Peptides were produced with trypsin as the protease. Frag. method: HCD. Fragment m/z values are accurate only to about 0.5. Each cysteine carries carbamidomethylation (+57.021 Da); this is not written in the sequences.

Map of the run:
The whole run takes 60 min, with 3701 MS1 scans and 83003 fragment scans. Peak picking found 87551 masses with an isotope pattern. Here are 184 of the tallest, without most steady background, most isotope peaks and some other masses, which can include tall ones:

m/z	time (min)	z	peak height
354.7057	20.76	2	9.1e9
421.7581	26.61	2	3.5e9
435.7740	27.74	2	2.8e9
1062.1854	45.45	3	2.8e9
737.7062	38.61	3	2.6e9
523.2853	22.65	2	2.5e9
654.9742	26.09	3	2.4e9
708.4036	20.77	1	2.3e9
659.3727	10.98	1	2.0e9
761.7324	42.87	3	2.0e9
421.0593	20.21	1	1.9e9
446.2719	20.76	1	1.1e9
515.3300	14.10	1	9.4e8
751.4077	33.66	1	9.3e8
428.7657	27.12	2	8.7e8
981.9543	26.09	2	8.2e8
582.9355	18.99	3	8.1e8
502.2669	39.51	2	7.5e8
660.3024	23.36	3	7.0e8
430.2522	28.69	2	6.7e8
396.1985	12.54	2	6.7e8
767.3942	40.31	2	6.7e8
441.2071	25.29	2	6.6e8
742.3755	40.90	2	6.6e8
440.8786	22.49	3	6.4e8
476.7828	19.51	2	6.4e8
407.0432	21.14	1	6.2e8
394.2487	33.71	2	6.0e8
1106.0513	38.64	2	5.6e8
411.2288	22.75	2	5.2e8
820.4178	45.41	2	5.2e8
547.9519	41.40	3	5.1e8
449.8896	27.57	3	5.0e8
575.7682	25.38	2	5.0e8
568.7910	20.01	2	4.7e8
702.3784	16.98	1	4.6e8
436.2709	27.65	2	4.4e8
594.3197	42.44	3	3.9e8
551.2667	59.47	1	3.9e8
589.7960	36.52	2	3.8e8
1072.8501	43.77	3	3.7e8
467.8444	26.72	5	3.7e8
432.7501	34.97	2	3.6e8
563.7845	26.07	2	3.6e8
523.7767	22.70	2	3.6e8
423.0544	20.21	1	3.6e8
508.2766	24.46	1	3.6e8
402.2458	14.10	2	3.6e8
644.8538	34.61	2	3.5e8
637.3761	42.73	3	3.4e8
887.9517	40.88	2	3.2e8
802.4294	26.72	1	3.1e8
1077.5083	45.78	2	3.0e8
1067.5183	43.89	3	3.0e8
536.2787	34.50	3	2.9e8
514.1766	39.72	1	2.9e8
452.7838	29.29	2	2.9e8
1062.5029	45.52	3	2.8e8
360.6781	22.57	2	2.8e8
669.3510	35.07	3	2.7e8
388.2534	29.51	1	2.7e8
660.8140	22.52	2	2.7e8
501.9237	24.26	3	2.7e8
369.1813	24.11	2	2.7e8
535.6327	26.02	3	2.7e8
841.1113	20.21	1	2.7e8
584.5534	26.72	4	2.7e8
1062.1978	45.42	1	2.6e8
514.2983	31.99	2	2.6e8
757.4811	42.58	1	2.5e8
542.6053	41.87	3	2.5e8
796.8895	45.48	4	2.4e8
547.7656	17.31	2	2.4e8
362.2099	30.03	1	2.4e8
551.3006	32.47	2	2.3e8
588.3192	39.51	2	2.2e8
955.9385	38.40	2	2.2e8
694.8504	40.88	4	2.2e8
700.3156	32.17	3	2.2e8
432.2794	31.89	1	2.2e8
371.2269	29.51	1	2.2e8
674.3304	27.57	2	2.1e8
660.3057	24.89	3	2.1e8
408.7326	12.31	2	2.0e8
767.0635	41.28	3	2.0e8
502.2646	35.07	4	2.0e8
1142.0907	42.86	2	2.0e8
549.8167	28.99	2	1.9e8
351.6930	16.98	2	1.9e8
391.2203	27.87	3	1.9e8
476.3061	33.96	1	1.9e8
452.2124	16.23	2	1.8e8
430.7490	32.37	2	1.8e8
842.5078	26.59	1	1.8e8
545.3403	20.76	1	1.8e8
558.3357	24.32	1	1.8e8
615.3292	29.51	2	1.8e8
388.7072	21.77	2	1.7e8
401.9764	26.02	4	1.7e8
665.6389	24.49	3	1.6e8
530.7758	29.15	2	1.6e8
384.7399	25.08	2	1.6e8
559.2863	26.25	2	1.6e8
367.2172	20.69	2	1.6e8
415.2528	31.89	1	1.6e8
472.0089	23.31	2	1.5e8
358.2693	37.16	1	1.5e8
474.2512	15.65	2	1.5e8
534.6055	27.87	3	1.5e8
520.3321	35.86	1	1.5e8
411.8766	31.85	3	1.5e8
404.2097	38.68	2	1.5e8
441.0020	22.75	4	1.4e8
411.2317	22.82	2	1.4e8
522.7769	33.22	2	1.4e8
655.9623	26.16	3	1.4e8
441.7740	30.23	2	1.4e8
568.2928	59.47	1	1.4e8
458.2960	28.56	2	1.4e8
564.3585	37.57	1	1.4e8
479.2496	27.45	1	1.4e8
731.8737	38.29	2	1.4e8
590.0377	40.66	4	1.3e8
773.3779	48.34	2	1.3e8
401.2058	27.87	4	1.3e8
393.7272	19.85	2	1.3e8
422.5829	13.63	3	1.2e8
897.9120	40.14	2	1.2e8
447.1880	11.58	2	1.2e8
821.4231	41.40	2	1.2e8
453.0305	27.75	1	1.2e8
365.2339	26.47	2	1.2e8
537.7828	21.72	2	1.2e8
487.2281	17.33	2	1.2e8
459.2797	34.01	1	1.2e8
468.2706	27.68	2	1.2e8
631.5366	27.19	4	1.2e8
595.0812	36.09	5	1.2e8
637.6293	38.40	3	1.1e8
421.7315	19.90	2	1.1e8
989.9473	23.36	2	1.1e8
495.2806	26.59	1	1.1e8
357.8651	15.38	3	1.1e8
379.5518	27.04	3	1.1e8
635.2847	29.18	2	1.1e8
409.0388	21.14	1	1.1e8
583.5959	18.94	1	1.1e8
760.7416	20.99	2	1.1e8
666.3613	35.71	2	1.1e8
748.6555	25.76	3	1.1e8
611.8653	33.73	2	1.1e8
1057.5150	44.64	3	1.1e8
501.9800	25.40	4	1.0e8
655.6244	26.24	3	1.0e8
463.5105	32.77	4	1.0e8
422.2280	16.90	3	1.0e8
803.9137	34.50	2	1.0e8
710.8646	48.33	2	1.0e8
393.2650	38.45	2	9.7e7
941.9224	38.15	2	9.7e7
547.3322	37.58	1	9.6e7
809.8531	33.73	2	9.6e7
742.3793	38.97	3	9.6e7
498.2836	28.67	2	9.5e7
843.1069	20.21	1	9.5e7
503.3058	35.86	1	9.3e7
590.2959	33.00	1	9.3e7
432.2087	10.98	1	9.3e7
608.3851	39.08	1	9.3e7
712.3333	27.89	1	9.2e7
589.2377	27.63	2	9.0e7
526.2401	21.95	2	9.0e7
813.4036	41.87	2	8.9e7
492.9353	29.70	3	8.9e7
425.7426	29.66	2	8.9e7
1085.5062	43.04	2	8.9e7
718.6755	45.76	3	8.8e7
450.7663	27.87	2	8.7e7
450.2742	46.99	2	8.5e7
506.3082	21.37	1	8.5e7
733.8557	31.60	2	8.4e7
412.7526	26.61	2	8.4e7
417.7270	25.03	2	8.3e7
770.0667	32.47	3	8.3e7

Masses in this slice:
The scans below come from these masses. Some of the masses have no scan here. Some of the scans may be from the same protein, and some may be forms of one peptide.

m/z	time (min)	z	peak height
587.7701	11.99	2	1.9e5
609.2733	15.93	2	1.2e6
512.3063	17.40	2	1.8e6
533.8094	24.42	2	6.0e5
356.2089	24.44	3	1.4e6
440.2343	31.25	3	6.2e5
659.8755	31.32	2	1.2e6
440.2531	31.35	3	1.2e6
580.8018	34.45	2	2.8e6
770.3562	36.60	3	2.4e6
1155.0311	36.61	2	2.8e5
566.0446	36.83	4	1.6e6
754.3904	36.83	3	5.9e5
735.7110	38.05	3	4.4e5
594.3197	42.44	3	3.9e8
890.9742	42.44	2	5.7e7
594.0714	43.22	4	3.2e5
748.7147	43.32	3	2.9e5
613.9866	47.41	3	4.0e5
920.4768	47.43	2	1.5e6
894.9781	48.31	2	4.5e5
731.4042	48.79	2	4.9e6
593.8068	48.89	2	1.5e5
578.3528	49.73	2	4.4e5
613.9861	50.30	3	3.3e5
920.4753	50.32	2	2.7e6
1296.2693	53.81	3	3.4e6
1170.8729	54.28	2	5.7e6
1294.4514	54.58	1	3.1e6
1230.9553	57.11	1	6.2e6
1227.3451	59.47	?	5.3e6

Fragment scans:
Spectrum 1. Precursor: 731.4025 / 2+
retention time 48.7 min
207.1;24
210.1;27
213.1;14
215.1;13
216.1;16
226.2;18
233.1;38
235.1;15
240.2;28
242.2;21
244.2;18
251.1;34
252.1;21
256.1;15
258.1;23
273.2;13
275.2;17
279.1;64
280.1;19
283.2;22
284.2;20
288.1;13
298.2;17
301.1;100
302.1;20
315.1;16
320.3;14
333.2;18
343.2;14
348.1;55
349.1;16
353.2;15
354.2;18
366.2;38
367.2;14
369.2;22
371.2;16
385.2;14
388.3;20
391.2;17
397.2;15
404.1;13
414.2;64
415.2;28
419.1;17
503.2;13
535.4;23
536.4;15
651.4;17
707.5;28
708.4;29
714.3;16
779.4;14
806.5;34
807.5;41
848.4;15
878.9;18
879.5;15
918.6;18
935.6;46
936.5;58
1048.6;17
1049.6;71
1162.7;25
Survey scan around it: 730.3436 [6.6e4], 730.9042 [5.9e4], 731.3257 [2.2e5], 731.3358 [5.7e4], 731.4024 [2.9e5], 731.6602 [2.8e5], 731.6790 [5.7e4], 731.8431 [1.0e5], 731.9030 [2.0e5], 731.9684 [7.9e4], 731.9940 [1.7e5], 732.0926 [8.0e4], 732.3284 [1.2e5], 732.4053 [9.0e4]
Identified fragments: 275.2 (y2), 388.3 (y3), 535.4 (y4), 707.5 (y6), 354.2 (y6(2+)), 806.5 (y7), 935.6 (y8), 1048.6 (y9), 301.1 (b2), 414.2 (b3), 283.2 (b2-H2O), 397.2 (b3-NH3), 273.2 (a2)
Top candidate: (carb)-EQLLEVGDFLKK (0.80); none of these (0.20)

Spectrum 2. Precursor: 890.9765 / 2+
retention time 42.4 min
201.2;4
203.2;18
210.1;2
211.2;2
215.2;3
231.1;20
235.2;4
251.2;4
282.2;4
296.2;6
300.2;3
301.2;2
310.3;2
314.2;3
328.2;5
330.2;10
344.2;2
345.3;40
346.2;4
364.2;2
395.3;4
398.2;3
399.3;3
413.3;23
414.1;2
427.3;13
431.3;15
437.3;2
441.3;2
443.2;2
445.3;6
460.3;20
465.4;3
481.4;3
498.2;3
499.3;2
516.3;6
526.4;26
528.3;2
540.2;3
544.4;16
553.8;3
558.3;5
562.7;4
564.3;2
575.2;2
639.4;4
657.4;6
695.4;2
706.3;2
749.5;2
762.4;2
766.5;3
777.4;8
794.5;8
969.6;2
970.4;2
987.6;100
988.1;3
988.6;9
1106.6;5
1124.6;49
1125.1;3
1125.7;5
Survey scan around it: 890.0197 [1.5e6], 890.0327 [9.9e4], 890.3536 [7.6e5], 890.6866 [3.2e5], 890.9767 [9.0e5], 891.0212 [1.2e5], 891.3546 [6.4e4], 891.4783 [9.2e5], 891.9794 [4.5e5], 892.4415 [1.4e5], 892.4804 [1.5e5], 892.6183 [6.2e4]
Identified fragments: 345.3 (y3), 460.3 (y4), 706.3 (y6), 777.4 (y7), 987.6 (y9), 1124.6 (y10), 231.1 (b2), 330.2 (b3), 431.3 (b4), 544.4 (b5), 657.4 (b6), 794.5 (b7), 328.2 (y3-NH3), 443.2 (y4-NH3), 558.3 (y5-NH3), 969.6 (y9-H2O), 970.4 (y9-NH3), 1106.6 (y10-H2O), 413.3 (b4-H2O), 526.4 (b5-H2O), 639.4 (b6-H2O), 203.2 (a2), 516.3 (a5), 766.5 (a7)
Top candidate: MVVTLIHPIAMDDGLR (0.99)

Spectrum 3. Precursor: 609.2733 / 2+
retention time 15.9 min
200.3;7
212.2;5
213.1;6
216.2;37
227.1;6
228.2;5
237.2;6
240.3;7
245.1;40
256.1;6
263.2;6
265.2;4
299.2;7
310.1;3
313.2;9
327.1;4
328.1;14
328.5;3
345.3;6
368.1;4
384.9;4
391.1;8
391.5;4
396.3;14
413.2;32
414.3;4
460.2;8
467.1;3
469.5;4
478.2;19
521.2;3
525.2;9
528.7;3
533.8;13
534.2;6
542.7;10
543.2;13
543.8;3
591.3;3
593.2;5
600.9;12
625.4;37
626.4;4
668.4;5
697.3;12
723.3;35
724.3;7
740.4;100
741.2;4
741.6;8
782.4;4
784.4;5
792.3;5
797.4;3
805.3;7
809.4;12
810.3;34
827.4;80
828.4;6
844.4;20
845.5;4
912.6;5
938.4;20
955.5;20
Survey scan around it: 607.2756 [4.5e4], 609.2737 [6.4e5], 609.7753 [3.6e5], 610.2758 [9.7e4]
Identified fragments: 263.2 (y2), 391.1 (y3), 478.2 (y4), 593.2 (y5), 805.3 (y7), 200.3 (b1), 299.2 (b2), 413.2 (b3), 625.4 (b5), 313.2 (b5(2+)), 740.4 (b6), 827.4 (b7), 955.5 (b8), 542.7 (b9(2+)), 396.3 (b3-NH3), 723.3 (b6-NH3), 809.4 (b7-H2O), 938.4 (b8-NH3), 414.3 (b3 iso1), 626.4 (b5 iso1), 724.3 (b6-NH3 iso1), 828.4 (b7 iso1)
Top candidate: (carb)-RVNPDDSKED (0.75); none of these (0.25)

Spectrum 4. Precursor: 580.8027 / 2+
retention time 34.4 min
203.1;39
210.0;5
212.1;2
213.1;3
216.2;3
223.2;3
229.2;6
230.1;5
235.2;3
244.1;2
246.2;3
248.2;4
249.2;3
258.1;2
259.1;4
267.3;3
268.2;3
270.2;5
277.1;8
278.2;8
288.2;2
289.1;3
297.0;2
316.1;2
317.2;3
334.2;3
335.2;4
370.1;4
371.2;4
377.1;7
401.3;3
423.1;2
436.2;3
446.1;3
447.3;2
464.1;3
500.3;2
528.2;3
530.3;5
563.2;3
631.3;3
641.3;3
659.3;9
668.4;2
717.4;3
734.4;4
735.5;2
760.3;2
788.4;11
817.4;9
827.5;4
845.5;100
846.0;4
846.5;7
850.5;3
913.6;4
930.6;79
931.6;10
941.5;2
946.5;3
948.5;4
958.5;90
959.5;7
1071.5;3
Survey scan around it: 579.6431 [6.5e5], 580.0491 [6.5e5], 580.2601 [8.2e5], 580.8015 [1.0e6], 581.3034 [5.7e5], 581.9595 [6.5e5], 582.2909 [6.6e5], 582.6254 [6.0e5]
Identified fragments: 203.1 (y2), 270.2 (b2), 401.3 (b3), 530.3 (b4), 659.3 (b5), 788.4 (b6), 845.5 (b7), 958.5 (b8), 1071.5 (b9), 641.3 (b5-H2O), 941.5 (b8-NH3), 817.4 (a7), 959.5 (b8 iso1)
Top candidate: RLMEEEGILA (0.99)

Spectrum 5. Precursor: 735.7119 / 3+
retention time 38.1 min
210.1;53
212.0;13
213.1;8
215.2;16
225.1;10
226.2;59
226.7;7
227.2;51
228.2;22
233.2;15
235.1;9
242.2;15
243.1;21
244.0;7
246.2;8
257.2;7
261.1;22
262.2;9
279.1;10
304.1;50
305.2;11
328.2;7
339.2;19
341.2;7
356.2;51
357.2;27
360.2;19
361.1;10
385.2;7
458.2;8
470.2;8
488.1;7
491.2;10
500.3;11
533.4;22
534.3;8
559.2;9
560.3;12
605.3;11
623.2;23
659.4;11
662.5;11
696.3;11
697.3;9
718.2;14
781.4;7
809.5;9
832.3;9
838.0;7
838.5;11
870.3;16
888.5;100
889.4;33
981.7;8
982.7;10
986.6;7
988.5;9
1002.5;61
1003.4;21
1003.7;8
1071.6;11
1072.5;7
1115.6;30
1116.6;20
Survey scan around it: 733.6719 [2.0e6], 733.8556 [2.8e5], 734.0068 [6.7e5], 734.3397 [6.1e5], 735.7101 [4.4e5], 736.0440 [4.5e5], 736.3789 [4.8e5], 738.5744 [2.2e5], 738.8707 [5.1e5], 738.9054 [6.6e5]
Identified fragments: 304.1 (y2), 210.1 (y3(2+)), 623.2 (y5), 988.5 (y8), 870.3 (y14(2+)), 982.7 (y16(2+)), 242.2 (b2), 339.2 (b3), 809.5 (b7-NH3)
Top candidate: KLPKPYVMLFDLHGM(ox)DER (0.80); KLPKPYVM(ox)LFDLHGMDER (0.05); none of these (0.15)
Localization is not certain.

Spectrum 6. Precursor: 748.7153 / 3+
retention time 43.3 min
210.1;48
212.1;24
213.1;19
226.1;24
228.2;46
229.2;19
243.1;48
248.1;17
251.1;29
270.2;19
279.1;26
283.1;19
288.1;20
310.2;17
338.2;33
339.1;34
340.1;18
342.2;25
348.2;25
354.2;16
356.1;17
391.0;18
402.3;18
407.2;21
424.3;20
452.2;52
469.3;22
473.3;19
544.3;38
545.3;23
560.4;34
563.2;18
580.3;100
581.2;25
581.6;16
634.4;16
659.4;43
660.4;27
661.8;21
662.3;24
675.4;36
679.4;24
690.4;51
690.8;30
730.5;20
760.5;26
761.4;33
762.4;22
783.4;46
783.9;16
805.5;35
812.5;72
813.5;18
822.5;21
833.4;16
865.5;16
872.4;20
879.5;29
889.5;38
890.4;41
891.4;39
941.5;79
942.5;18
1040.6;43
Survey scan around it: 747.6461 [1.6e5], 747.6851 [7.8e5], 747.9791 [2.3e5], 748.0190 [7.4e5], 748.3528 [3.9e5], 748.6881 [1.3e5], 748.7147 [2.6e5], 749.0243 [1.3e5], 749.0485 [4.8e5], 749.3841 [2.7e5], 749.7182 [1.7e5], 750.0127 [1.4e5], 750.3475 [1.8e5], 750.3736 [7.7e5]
Identified fragments: 288.1 (y2), 226.1 (y3(2+)), 675.4 (y5), 812.5 (y6), 941.5 (y7), 1040.6 (y8), 661.8 (y11(2+)), 690.4 (y12(2+)), 783.4 (y13(2+)), 338.2 (b3), 452.2 (b4), 580.3 (b5), 679.4 (b6), 865.5 (b7), 310.2 (a3), 581.2 (b5 iso1), 813.5 (y6 iso1), 942.5 (y7 iso1)
Top candidate: (pyro)-QLLNQVWGPNAVEHSHYLR (0.99)

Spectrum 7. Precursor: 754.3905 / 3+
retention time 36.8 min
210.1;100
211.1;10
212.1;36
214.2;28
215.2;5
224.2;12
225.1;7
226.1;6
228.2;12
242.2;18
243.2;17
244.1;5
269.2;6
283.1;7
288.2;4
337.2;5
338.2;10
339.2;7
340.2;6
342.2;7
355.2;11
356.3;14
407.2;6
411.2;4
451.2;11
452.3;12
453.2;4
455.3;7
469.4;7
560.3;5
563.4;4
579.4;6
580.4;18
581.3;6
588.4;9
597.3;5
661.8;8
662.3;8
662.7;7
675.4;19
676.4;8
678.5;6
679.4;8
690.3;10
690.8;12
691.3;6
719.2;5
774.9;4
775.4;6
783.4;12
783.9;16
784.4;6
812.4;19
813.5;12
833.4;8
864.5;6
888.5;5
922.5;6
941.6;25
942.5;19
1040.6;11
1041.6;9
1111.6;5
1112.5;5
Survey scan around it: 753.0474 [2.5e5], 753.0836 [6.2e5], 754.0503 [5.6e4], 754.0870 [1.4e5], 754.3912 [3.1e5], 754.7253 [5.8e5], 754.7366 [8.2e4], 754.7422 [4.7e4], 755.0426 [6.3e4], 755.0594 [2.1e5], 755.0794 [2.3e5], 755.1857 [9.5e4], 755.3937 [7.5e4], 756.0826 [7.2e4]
Compared with scan 6, this peptide measures about 17.03 Da heavier. The peaks in common include that scan's y2, y5, y6, y7, y8, y11(2+), y12(2+) and y13(2+). Moved by the same mass: scan 6's b3 to 355.2, b4 to 469.4, b5 to 597.3.
Identified fragments: 288.2 (y2), 451.2 (y3), 588.4 (y4), 675.4 (y5), 812.4 (y6), 941.6 (y7), 1040.6 (y8), 1111.6 (y9), 662.3 (y11(2+)), 690.8 (y12(2+)), 783.4 (y13(2+)), 242.2 (b2), 355.2 (b3), 469.4 (b4), 597.3 (b5), 224.2 (b2-H2O), 337.2 (b3-H2O), 452.3 (b4-NH3), 579.4 (b5-H2O), 580.4 (b5-NH3), 678.5 (b6-H2O), 679.4 (b6-NH3), 864.5 (b7-H2O), 922.5 (b8-NH3), 214.2 (a2), 338.2 (b3-NH3 or y5(2+)), 453.2 (b4-NH3 iso1), 581.3 (b5-NH3 iso1), 676.4 (y5 iso1), 813.5 (y6 iso1), 942.5 (y7 iso1), 1041.6 (y8 iso1)
Top candidate: QLLNQVWGPNAVEHSHYLR (0.99)

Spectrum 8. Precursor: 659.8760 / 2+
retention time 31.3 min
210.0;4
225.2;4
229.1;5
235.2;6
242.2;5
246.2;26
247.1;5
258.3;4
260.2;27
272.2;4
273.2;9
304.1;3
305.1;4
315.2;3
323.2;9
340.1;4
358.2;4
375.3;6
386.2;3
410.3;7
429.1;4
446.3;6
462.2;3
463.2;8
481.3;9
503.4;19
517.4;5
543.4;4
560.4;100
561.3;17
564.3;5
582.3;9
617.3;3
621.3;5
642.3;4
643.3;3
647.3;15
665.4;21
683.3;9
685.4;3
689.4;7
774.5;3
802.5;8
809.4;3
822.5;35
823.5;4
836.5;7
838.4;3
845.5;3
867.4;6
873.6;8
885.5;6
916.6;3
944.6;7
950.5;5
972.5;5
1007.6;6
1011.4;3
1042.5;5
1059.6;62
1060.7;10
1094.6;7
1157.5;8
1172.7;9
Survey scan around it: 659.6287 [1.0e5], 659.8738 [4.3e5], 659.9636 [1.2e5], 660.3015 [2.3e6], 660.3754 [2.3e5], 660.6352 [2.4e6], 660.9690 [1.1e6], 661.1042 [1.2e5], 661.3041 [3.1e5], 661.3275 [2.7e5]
Identified fragments: 260.2 (y2), 375.3 (y3), 446.3 (y4), 517.4 (y5), 582.3 (y10(2+)), 689.4 (b5), 802.5 (b6), 873.6 (b7), 944.6 (b8), 1059.6 (b9), 1172.7 (b10), 358.2 (y3-NH3), 543.4 (b4-H2O), 1042.5 (b9-NH3), 774.5 (a6), 845.5 (a7), 1060.7 (b9 iso1)
Top candidate: RLYQQLAADLK (0.99)

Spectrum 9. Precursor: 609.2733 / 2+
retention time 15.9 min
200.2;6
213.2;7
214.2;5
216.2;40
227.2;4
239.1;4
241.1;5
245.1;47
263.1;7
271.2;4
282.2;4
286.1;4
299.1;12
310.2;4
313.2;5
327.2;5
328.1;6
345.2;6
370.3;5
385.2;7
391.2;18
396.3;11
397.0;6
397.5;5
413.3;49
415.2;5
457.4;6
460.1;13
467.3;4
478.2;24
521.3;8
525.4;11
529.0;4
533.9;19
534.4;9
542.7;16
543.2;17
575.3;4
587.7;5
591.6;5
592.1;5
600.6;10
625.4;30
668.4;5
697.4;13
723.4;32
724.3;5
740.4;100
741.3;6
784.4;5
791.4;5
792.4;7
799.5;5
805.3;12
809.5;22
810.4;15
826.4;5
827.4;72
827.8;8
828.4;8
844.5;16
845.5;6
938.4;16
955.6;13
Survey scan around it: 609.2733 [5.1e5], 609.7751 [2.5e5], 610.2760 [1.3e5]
Identified fragments: 263.1 (y2), 391.2 (y3), 478.2 (y4), 805.3 (y7), 200.2 (b1), 299.1 (b2), 413.3 (b3), 625.4 (b5), 740.4 (b6), 827.4 (b7), 955.6 (b8), 245.1 (y2-H2O), 575.3 (y5-H2O), 282.2 (b2-NH3), 396.3 (b3-NH3), 723.4 (b6-NH3), 809.5 (b7-H2O), 938.4 (b8-NH3), 271.2 (a2), 385.2 (a3), 460.1 (y8(2+) or y4-H2O), 600.6 (p-H2O(2+)), 724.3 (b6-NH3 iso1), 741.3 (b6 iso1), 810.4 (b7-H2O iso1)
Top candidate: (carb)-RVNPDDSKED (0.80); none of these (0.20)

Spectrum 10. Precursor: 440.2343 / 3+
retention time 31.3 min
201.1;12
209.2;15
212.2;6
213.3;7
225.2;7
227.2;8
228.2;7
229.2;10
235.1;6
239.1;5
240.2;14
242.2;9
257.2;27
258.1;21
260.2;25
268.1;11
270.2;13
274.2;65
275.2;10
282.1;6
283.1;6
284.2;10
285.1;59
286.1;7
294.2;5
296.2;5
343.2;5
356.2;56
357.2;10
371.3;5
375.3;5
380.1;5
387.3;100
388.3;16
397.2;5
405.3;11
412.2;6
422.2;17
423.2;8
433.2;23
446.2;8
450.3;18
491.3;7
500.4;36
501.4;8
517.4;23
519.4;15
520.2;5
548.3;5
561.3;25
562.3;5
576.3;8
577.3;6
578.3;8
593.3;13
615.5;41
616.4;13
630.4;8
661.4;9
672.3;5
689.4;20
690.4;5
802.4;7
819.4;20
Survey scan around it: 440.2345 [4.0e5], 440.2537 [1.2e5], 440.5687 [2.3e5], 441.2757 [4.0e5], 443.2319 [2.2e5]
Identified fragments: 274.2 (y2), 387.3 (y3), 500.4 (y4), 615.5 (y5), 285.1 (b2), 356.2 (b3), 519.4 (b4), 260.2 (b4(2+)), 576.3 (b5), 819.4 (b7), 802.4 (b7-NH3), 257.2 (a2), 491.3 (a4), 357.2 (b3 iso1), 388.3 (y3 iso1), 501.4 (y4 iso1), 616.4 (y5 iso1)
Top candidate: FHAYGQDLIVR (0.99)

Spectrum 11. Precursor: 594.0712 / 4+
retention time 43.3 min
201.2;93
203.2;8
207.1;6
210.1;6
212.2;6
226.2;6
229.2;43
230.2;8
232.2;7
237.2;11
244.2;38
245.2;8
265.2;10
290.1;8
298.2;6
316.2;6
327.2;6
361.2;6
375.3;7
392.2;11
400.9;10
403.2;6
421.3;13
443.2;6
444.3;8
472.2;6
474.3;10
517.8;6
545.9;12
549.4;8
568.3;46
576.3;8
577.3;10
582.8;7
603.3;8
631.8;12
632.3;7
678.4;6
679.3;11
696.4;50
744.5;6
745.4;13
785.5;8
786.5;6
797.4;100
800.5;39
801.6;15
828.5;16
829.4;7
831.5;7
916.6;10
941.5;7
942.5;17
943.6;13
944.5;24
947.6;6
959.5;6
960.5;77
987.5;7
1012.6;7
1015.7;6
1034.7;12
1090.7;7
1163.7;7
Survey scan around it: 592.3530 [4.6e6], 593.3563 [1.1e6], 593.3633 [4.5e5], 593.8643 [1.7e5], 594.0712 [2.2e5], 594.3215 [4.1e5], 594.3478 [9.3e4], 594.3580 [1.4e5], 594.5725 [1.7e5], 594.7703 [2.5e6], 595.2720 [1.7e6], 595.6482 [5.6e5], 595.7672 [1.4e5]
Identified fragments: 232.2 (y2), 361.2 (y3), 474.3 (y4), 800.5 (y7), 400.9 (y7(2+)), 947.6 (y8), 1034.7 (y9), 1163.7 (y10), 631.8 (y11(2+)), 987.5 (y18(2+)), 828.5 (b7), 941.5 (b8), 1012.6 (b9), 801.6 (y7 iso1), 829.4 (b7 iso1)
Top candidate: (carb)-VKEDLAELAVVESFPTKIEGR (0.65); none of these (0.35)

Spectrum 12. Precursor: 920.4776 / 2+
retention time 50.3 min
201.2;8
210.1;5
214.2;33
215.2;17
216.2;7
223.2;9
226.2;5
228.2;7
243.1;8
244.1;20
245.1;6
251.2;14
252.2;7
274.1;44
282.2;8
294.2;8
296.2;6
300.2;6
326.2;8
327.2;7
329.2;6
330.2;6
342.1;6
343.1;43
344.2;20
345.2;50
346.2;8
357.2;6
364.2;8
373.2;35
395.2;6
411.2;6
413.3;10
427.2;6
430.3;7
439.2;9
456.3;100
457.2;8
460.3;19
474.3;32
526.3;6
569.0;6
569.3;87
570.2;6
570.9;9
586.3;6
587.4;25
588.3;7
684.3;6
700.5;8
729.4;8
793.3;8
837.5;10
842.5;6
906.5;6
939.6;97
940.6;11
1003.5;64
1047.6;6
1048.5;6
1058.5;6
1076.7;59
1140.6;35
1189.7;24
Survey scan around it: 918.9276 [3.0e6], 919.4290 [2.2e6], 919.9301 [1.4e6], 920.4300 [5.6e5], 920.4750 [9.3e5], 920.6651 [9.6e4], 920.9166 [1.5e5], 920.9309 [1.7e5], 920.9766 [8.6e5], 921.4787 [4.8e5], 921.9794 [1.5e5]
Identified fragments: 460.3 (y4), 793.3 (y7), 906.5 (y8), 1003.5 (y9), 1140.6 (y10), 570.9 (y10(2+)), 274.1 (b2), 373.2 (b3), 474.3 (b4), 587.4 (b5), 700.5 (b6), 837.5 (b7), 1047.6 (b9), 456.3 (b4-H2O), 569.3 (b5-H2O), 345.2 (y3 or a3), 457.2 (b4-H2O iso1), 570.2 (b5-H2O iso1), 588.3 (b5 iso1)
Top candidate: (carb)-MVVTLIHPIAM(ox)DDGLR (0.85); none of these (0.15)

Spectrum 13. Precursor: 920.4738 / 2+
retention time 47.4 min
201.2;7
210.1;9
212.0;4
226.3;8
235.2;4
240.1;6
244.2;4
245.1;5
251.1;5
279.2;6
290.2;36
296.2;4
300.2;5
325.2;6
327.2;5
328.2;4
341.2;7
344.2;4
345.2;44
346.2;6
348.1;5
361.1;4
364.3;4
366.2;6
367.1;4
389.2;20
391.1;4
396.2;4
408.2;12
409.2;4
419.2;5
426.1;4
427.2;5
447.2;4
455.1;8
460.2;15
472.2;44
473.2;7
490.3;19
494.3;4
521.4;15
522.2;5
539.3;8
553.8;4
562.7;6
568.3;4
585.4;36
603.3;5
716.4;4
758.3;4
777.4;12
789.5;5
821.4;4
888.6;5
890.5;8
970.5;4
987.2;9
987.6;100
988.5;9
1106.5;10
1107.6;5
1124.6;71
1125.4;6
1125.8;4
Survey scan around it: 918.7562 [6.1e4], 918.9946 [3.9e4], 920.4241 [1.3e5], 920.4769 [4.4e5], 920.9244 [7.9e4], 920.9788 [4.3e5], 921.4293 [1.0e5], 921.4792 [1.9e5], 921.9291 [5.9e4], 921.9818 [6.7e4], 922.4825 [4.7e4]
Compared with scan 2, the neutral mass is about 58.99 Da heavier. The peaks in common include that scan's y3, y4, y7, y9 and y10. Shifted by that mass: that scan's b2 to 290.2, b3 to 389.2, b4 to 490.3, b5 to 603.3, b6 to 716.4.
Identified fragments: 345.2 (y3), 460.2 (y4), 777.4 (y7), 890.5 (y8), 987.6 (y9), 494.3 (y9(2+)), 1124.6 (y10), 290.2 (b2), 389.2 (b3), 490.3 (b4), 603.3 (b5), 716.4 (b6), 327.2 (y3-H2O), 970.5 (y9-NH3), 1106.5 (y10-H2O), 472.2 (b4-H2O), 585.4 (b5-H2O), 988.5 (y9 iso1), 1125.4 (y10 iso1)
Top candidate: (carb)-M(ox)VVTLIHPIAMDDGLR (0.85); none of these (0.15)

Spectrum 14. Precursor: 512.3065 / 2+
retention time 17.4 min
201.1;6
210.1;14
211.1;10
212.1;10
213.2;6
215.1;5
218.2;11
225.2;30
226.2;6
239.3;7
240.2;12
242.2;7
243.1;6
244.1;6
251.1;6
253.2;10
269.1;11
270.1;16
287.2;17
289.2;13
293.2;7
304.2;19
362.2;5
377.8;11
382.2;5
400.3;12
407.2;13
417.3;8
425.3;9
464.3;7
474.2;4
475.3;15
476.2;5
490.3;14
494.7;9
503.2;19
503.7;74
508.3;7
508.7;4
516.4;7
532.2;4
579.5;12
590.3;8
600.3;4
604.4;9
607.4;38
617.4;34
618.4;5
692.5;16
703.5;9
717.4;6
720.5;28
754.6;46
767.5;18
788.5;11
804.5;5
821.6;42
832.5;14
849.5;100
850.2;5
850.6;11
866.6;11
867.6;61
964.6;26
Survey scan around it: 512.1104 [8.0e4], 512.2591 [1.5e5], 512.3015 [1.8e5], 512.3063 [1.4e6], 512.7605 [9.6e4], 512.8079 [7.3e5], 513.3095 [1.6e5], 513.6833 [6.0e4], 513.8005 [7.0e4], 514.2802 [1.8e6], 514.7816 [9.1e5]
Identified fragments: 304.2 (y2), 417.3 (y3), 516.4 (y4), 617.4 (y5), 754.6 (y6), 377.8 (y6(2+)), 867.6 (y7), 270.1 (b2), 407.2 (b3), 508.3 (b4), 607.4 (b5), 720.5 (b6), 849.5 (b7), 287.2 (y2-NH3), 400.3 (y3-NH3), 600.3 (y5-NH3), 253.2 (b2-NH3), 490.3 (b4-H2O), 590.3 (b5-NH3), 703.5 (b6-NH3), 832.5 (b7-NH3), 242.2 (a2), 425.3 (b7(2+) or y7-H2O(2+)), 503.7 (p-H2O(2+)), 618.4 (y5 iso1)
Top candidate: RLHTVLER (0.99)

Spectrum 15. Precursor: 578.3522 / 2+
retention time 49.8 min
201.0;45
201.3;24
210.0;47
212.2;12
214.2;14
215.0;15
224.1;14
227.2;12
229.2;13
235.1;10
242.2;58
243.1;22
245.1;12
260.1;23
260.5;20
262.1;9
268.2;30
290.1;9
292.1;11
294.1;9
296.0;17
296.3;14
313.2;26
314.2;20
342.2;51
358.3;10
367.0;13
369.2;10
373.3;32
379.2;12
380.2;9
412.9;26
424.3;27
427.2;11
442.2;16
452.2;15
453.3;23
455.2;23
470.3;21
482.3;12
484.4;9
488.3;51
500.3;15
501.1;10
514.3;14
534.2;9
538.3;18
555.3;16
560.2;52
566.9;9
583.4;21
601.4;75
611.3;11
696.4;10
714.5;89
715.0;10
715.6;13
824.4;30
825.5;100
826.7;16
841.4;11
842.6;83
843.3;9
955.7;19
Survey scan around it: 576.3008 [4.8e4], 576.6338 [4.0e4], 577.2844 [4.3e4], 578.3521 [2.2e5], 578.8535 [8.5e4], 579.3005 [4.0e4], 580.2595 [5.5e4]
Identified fragments: 260.1 (y2), 373.3 (y3), 488.3 (y4), 601.4 (y5), 714.5 (y6), 842.6 (y7), 955.7 (y8), 201.0 (b2), 442.2 (b4), 555.3 (b5), 242.2 (y2-H2O), 470.3 (y4-H2O), 424.3 (b4-H2O), 538.3 (b5-NH3)
Top candidate: EAIQLLDLLK (0.99)

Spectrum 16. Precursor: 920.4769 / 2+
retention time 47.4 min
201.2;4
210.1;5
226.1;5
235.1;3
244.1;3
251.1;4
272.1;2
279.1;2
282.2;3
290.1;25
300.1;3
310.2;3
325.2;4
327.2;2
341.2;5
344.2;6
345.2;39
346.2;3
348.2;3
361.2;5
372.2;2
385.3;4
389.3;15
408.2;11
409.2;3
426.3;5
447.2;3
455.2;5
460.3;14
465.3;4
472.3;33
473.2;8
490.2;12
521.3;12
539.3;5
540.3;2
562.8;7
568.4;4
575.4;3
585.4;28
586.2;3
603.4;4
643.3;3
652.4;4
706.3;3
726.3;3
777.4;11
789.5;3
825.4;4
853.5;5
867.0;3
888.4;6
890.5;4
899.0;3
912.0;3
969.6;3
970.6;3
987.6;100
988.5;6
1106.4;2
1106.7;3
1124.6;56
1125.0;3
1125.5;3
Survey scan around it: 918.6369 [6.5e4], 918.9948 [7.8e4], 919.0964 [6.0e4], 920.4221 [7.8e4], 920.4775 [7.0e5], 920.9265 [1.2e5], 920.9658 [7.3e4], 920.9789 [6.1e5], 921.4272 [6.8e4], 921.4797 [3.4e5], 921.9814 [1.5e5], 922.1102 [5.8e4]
The same precursor as scan 13 and at about the same time. Shared peaks include that scan's b4, b5, y3, y4, y7, y8, y9 and y10.
Identified fragments: 345.2 (y3), 460.3 (y4), 706.3 (y6), 777.4 (y7), 890.5 (y8), 987.6 (y9), 1124.6 (y10), 562.8 (y10(2+)), 290.1 (b2), 389.3 (b3), 490.2 (b4), 603.4 (b5), 853.5 (b7), 969.6 (y9-H2O), 272.1 (b2-H2O), 472.3 (b4-H2O), 585.4 (b5-H2O), 361.2 (a3), 473.2 (b4-H2O iso1), 586.2 (b5-H2O iso1), 988.5 (y9 iso1)
Top candidate: (carb)-M(ox)VVTLIHPIAMDDGLR (0.90)

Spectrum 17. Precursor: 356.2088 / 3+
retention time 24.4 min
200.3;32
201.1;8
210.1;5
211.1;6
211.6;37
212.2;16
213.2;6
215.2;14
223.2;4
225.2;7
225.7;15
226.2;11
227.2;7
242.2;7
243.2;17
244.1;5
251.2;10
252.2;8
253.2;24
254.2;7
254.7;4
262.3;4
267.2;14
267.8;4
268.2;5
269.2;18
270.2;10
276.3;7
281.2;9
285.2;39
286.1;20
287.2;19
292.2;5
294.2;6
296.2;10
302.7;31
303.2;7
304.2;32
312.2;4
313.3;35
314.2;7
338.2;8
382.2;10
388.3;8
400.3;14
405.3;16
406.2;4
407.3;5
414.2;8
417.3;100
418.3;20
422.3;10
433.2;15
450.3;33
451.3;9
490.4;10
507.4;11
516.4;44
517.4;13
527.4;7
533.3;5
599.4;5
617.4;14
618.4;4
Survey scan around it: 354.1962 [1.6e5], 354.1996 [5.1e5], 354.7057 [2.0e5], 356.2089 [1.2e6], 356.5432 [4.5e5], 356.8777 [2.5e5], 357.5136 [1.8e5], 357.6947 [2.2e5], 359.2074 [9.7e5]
Against scan 14, the neutral mass is about 43.01 Da heavier. The peaks in common include that scan's y2, y3, y4 and y5. Moved by the same mass: scan 14's b2 to 313.3, b3 to 450.3.
Identified fragments: 304.2 (y2), 417.3 (y3), 516.4 (y4), 617.4 (y5), 200.3 (b1), 313.3 (b2), 450.3 (b3), 225.7 (b3(2+)), 276.3 (b4(2+)), 400.3 (y3-NH3), 296.2 (b2-NH3), 267.2 (b4-H2O(2+)), 285.2 (a2), 422.3 (a3), 418.3 (y3 iso1), 451.3 (b3 iso1), 517.4 (y4 iso1), 618.4 (y5 iso1)
Top candidate: (carb)-RLHTVLER (0.85); none of these (0.15)

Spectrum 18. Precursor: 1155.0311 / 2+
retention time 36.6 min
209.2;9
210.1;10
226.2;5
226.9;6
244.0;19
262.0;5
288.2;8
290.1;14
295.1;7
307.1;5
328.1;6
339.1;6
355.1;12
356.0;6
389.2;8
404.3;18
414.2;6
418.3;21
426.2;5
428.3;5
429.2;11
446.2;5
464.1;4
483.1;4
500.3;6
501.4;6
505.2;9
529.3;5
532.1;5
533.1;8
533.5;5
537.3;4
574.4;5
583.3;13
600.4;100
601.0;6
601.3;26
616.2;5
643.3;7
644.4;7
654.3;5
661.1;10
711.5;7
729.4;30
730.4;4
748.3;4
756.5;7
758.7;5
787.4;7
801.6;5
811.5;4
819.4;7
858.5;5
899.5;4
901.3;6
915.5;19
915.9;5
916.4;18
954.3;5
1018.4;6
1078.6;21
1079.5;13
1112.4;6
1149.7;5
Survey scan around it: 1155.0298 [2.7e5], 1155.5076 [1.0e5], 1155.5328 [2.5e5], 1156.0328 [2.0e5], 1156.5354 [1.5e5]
Identified fragments: 288.2 (y2), 389.2 (y3), 600.4 (y5), 729.4 (y6), 915.5 (y7), 1078.6 (y8), 1149.7 (y9), 244.0 (b2), 404.3 (b3), 533.1 (b4), 661.1 (b5), 748.3 (b6), 819.4 (b7), 583.3 (y5-NH3), 711.5 (y6-H2O), 226.2 (b2-H2O), 643.3 (b5-H2O), 644.4 (b5-NH3), 505.2 (a4), 1018.4 (a9), 1079.5 (y8 iso1)
Top candidate: DKCEQSANLNAYWEPNTLR (0.99)

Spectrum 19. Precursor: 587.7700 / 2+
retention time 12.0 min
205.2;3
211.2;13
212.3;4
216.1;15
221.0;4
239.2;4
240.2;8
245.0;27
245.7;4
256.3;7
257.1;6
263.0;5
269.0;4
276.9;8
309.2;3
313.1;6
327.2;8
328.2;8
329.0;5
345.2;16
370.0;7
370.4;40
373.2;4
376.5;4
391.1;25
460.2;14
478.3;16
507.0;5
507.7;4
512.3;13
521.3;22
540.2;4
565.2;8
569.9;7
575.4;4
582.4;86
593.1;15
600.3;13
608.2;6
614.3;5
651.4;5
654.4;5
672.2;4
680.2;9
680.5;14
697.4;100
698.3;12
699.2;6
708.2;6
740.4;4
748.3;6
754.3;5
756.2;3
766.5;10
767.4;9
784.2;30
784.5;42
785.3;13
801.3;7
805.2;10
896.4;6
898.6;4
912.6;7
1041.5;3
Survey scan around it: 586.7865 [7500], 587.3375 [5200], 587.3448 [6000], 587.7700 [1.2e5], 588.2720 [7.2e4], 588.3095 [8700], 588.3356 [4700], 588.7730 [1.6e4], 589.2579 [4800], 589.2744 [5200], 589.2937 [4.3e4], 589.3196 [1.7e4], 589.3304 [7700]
Identified fragments: 263.0 (y2), 391.1 (y3), 478.3 (y4), 593.1 (y5), 805.2 (y7), 256.3 (b2), 370.4 (b3), 582.4 (b5), 697.4 (b6), 784.5 (b7), 912.6 (b8), 1041.5 (b9), 245.0 (y2-H2O), 373.2 (y3-H2O), 575.4 (y5-H2O), 239.2 (b2-NH3), 565.2 (b5-NH3), 680.5 (b6-NH3), 766.5 (b7-H2O), 460.2 (y4-H2O or y8(2+)), 698.3 (b6 iso1), 785.3 (b7 iso1)
Top candidate: RVNPDDSKED (0.99)

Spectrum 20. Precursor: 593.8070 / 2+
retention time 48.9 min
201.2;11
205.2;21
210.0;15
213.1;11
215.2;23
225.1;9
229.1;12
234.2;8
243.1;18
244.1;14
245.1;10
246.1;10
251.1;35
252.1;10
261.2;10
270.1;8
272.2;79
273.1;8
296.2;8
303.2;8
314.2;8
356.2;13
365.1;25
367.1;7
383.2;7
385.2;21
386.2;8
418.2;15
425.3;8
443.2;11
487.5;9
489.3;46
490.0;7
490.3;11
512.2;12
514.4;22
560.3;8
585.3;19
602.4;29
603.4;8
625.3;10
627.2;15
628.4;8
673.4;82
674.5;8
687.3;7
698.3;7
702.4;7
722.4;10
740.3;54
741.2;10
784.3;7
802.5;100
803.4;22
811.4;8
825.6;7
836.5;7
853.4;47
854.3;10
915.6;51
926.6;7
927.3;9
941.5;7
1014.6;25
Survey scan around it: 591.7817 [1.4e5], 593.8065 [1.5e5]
Identified fragments: 418.2 (y3), 489.3 (y4), 602.4 (y5), 673.4 (y6), 802.5 (y7), 915.6 (y8), 1014.6 (y9), 272.2 (b2), 385.2 (b3), 514.4 (b4), 585.3 (b5), 698.3 (b6), 367.1 (b3-H2O), 386.2 (b3 iso1), 603.4 (y5 iso1), 674.5 (y6 iso1), 803.4 (y7 iso1)
Top candidate: (carb)-EVLEALANER (0.85); none of these (0.15)

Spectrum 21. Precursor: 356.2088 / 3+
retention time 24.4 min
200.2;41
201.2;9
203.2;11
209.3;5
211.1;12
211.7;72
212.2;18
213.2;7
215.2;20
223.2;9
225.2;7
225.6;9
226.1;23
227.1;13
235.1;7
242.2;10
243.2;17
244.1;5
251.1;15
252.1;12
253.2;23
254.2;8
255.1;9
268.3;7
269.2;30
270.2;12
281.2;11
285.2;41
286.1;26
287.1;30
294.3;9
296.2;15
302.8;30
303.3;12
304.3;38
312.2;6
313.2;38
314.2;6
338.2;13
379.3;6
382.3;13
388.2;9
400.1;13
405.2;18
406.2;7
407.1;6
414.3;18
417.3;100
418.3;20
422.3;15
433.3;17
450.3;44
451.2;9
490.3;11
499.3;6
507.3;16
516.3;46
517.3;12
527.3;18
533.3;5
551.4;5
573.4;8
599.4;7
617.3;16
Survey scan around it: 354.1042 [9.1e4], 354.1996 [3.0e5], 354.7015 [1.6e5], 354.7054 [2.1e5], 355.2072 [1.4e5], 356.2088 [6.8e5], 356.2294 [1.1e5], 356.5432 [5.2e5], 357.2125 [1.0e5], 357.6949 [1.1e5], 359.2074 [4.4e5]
The same precursor as scan 17 and at about the same time. Recurring here: scan 17's b1, b2, b3, b3(2+), y2, y3, y4 and y5.
Identified fragments: 304.3 (y2), 417.3 (y3), 209.3 (y3(2+)), 516.3 (y4), 617.3 (y5), 200.2 (b1), 313.2 (b2), 450.3 (b3), 225.6 (b3(2+)), 551.4 (b4), 382.3 (b6(2+)), 499.3 (y4-NH3), 599.4 (y5-H2O), 296.2 (b2-NH3), 433.3 (b3-NH3), 533.3 (b4-H2O), 285.2 (a2), 422.3 (a3), 418.3 (y3 iso1), 451.2 (b3 iso1), 517.3 (y4 iso1)
Top candidate: (carb)-RLHTVLER (0.85); none of these (0.15)

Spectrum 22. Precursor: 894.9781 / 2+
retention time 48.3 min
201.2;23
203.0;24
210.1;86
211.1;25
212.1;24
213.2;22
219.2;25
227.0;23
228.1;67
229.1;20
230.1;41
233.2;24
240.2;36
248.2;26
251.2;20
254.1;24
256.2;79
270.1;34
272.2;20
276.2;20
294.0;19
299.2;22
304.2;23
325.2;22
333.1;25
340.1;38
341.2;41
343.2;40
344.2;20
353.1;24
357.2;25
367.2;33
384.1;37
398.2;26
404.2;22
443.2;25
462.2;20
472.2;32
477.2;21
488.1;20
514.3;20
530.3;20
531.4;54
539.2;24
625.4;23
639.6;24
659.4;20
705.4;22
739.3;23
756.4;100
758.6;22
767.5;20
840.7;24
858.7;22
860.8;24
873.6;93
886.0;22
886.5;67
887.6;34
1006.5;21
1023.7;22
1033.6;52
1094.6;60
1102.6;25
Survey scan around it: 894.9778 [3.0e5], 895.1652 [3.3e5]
Identified fragments: 304.2 (y2), 659.4 (y5), 756.4 (y6), 767.5 (y12(2+)), 256.2 (b2), 1033.6 (b8), 367.2 (b3-NH3), 228.1 (a2), 514.3 (b4-NH3 or y4-NH3), 531.4 (y4 or b4), 886.0 (p-H2O(2+))
Top candidate: (carb)-IVQFFAQRPQVQER (0.35); none of these (0.65)

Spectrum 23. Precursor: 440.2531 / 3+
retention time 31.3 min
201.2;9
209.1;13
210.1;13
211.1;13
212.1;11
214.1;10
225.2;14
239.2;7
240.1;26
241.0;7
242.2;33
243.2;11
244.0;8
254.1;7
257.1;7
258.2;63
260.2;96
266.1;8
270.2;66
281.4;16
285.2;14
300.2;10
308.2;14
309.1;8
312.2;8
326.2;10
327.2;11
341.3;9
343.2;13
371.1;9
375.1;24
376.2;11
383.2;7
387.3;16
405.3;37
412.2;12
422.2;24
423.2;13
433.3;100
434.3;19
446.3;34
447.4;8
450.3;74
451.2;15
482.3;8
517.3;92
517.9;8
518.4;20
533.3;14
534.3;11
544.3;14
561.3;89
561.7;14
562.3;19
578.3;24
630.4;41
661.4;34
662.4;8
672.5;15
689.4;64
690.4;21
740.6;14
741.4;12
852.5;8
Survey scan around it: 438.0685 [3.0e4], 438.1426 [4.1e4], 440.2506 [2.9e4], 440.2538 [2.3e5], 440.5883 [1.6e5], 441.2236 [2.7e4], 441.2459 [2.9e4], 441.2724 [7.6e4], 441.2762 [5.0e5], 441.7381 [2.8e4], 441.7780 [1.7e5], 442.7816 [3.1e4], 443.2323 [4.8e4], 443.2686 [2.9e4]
The same neutral mass as scan 8, at another charge and at about the same time. The peaks in common include that scan's b5, y2, y3, y4 and y5.
Identified fragments: 260.2 (y2), 375.1 (y3), 446.3 (y4), 517.3 (y5), 630.4 (y6), 270.2 (b2), 433.3 (b3), 561.3 (b4), 281.4 (b4(2+)), 689.4 (b5), 544.3 (b4-NH3), 405.3 (a3), 533.3 (a4), 242.2 (a2 or y2-H2O), 434.3 (b3 iso1), 447.4 (y4 iso1), 690.4 (b5 iso1)
Top candidate: RLYQQLAADLK (0.99)

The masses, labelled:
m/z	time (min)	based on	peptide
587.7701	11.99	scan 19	RVNPDDSKED
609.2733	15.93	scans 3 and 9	(carb)-RVNPDDSKED (uncertain)
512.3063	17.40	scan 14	RLHTVLER
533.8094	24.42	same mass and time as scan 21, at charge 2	(carb)-RLHTVLER
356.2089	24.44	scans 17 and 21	(carb)-RLHTVLER
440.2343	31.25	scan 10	FHAYGQDLIVR
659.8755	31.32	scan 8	RLYQQLAADLK
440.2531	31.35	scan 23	RLYQQLAADLK
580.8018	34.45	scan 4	RLMEEEGILA
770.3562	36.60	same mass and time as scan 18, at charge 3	DKCEQSANLNAYWEPNTLR
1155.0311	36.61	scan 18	DKCEQSANLNAYWEPNTLR
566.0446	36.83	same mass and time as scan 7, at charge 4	QLLNQVWGPNAVEHSHYLR
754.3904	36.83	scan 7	QLLNQVWGPNAVEHSHYLR
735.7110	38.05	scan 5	KLPKPYVMLFDLHGM(ox)DER (site uncertain)
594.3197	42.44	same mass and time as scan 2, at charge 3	MVVTLIHPIAMDDGLR
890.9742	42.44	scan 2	MVVTLIHPIAMDDGLR
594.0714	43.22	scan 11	(carb)-VKEDLAELAVVESFPTKIEGR (uncertain)
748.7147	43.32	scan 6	(pyro)-QLLNQVWGPNAVEHSHYLR
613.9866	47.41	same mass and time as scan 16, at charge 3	(carb)-M(ox)VVTLIHPIAMDDGLR
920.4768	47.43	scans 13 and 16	(carb)-M(ox)VVTLIHPIAMDDGLR
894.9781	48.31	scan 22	(carb)-IVQFFAQRPQVQER (only a guess)
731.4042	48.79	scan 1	(carb)-EQLLEVGDFLKK (uncertain)
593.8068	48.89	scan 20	(carb)-EVLEALANER
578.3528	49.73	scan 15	EAIQLLDLLK
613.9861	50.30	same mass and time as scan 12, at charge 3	(carb)-MVVTLIHPIAM(ox)DDGLR
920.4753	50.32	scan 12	(carb)-MVVTLIHPIAM(ox)DDGLR
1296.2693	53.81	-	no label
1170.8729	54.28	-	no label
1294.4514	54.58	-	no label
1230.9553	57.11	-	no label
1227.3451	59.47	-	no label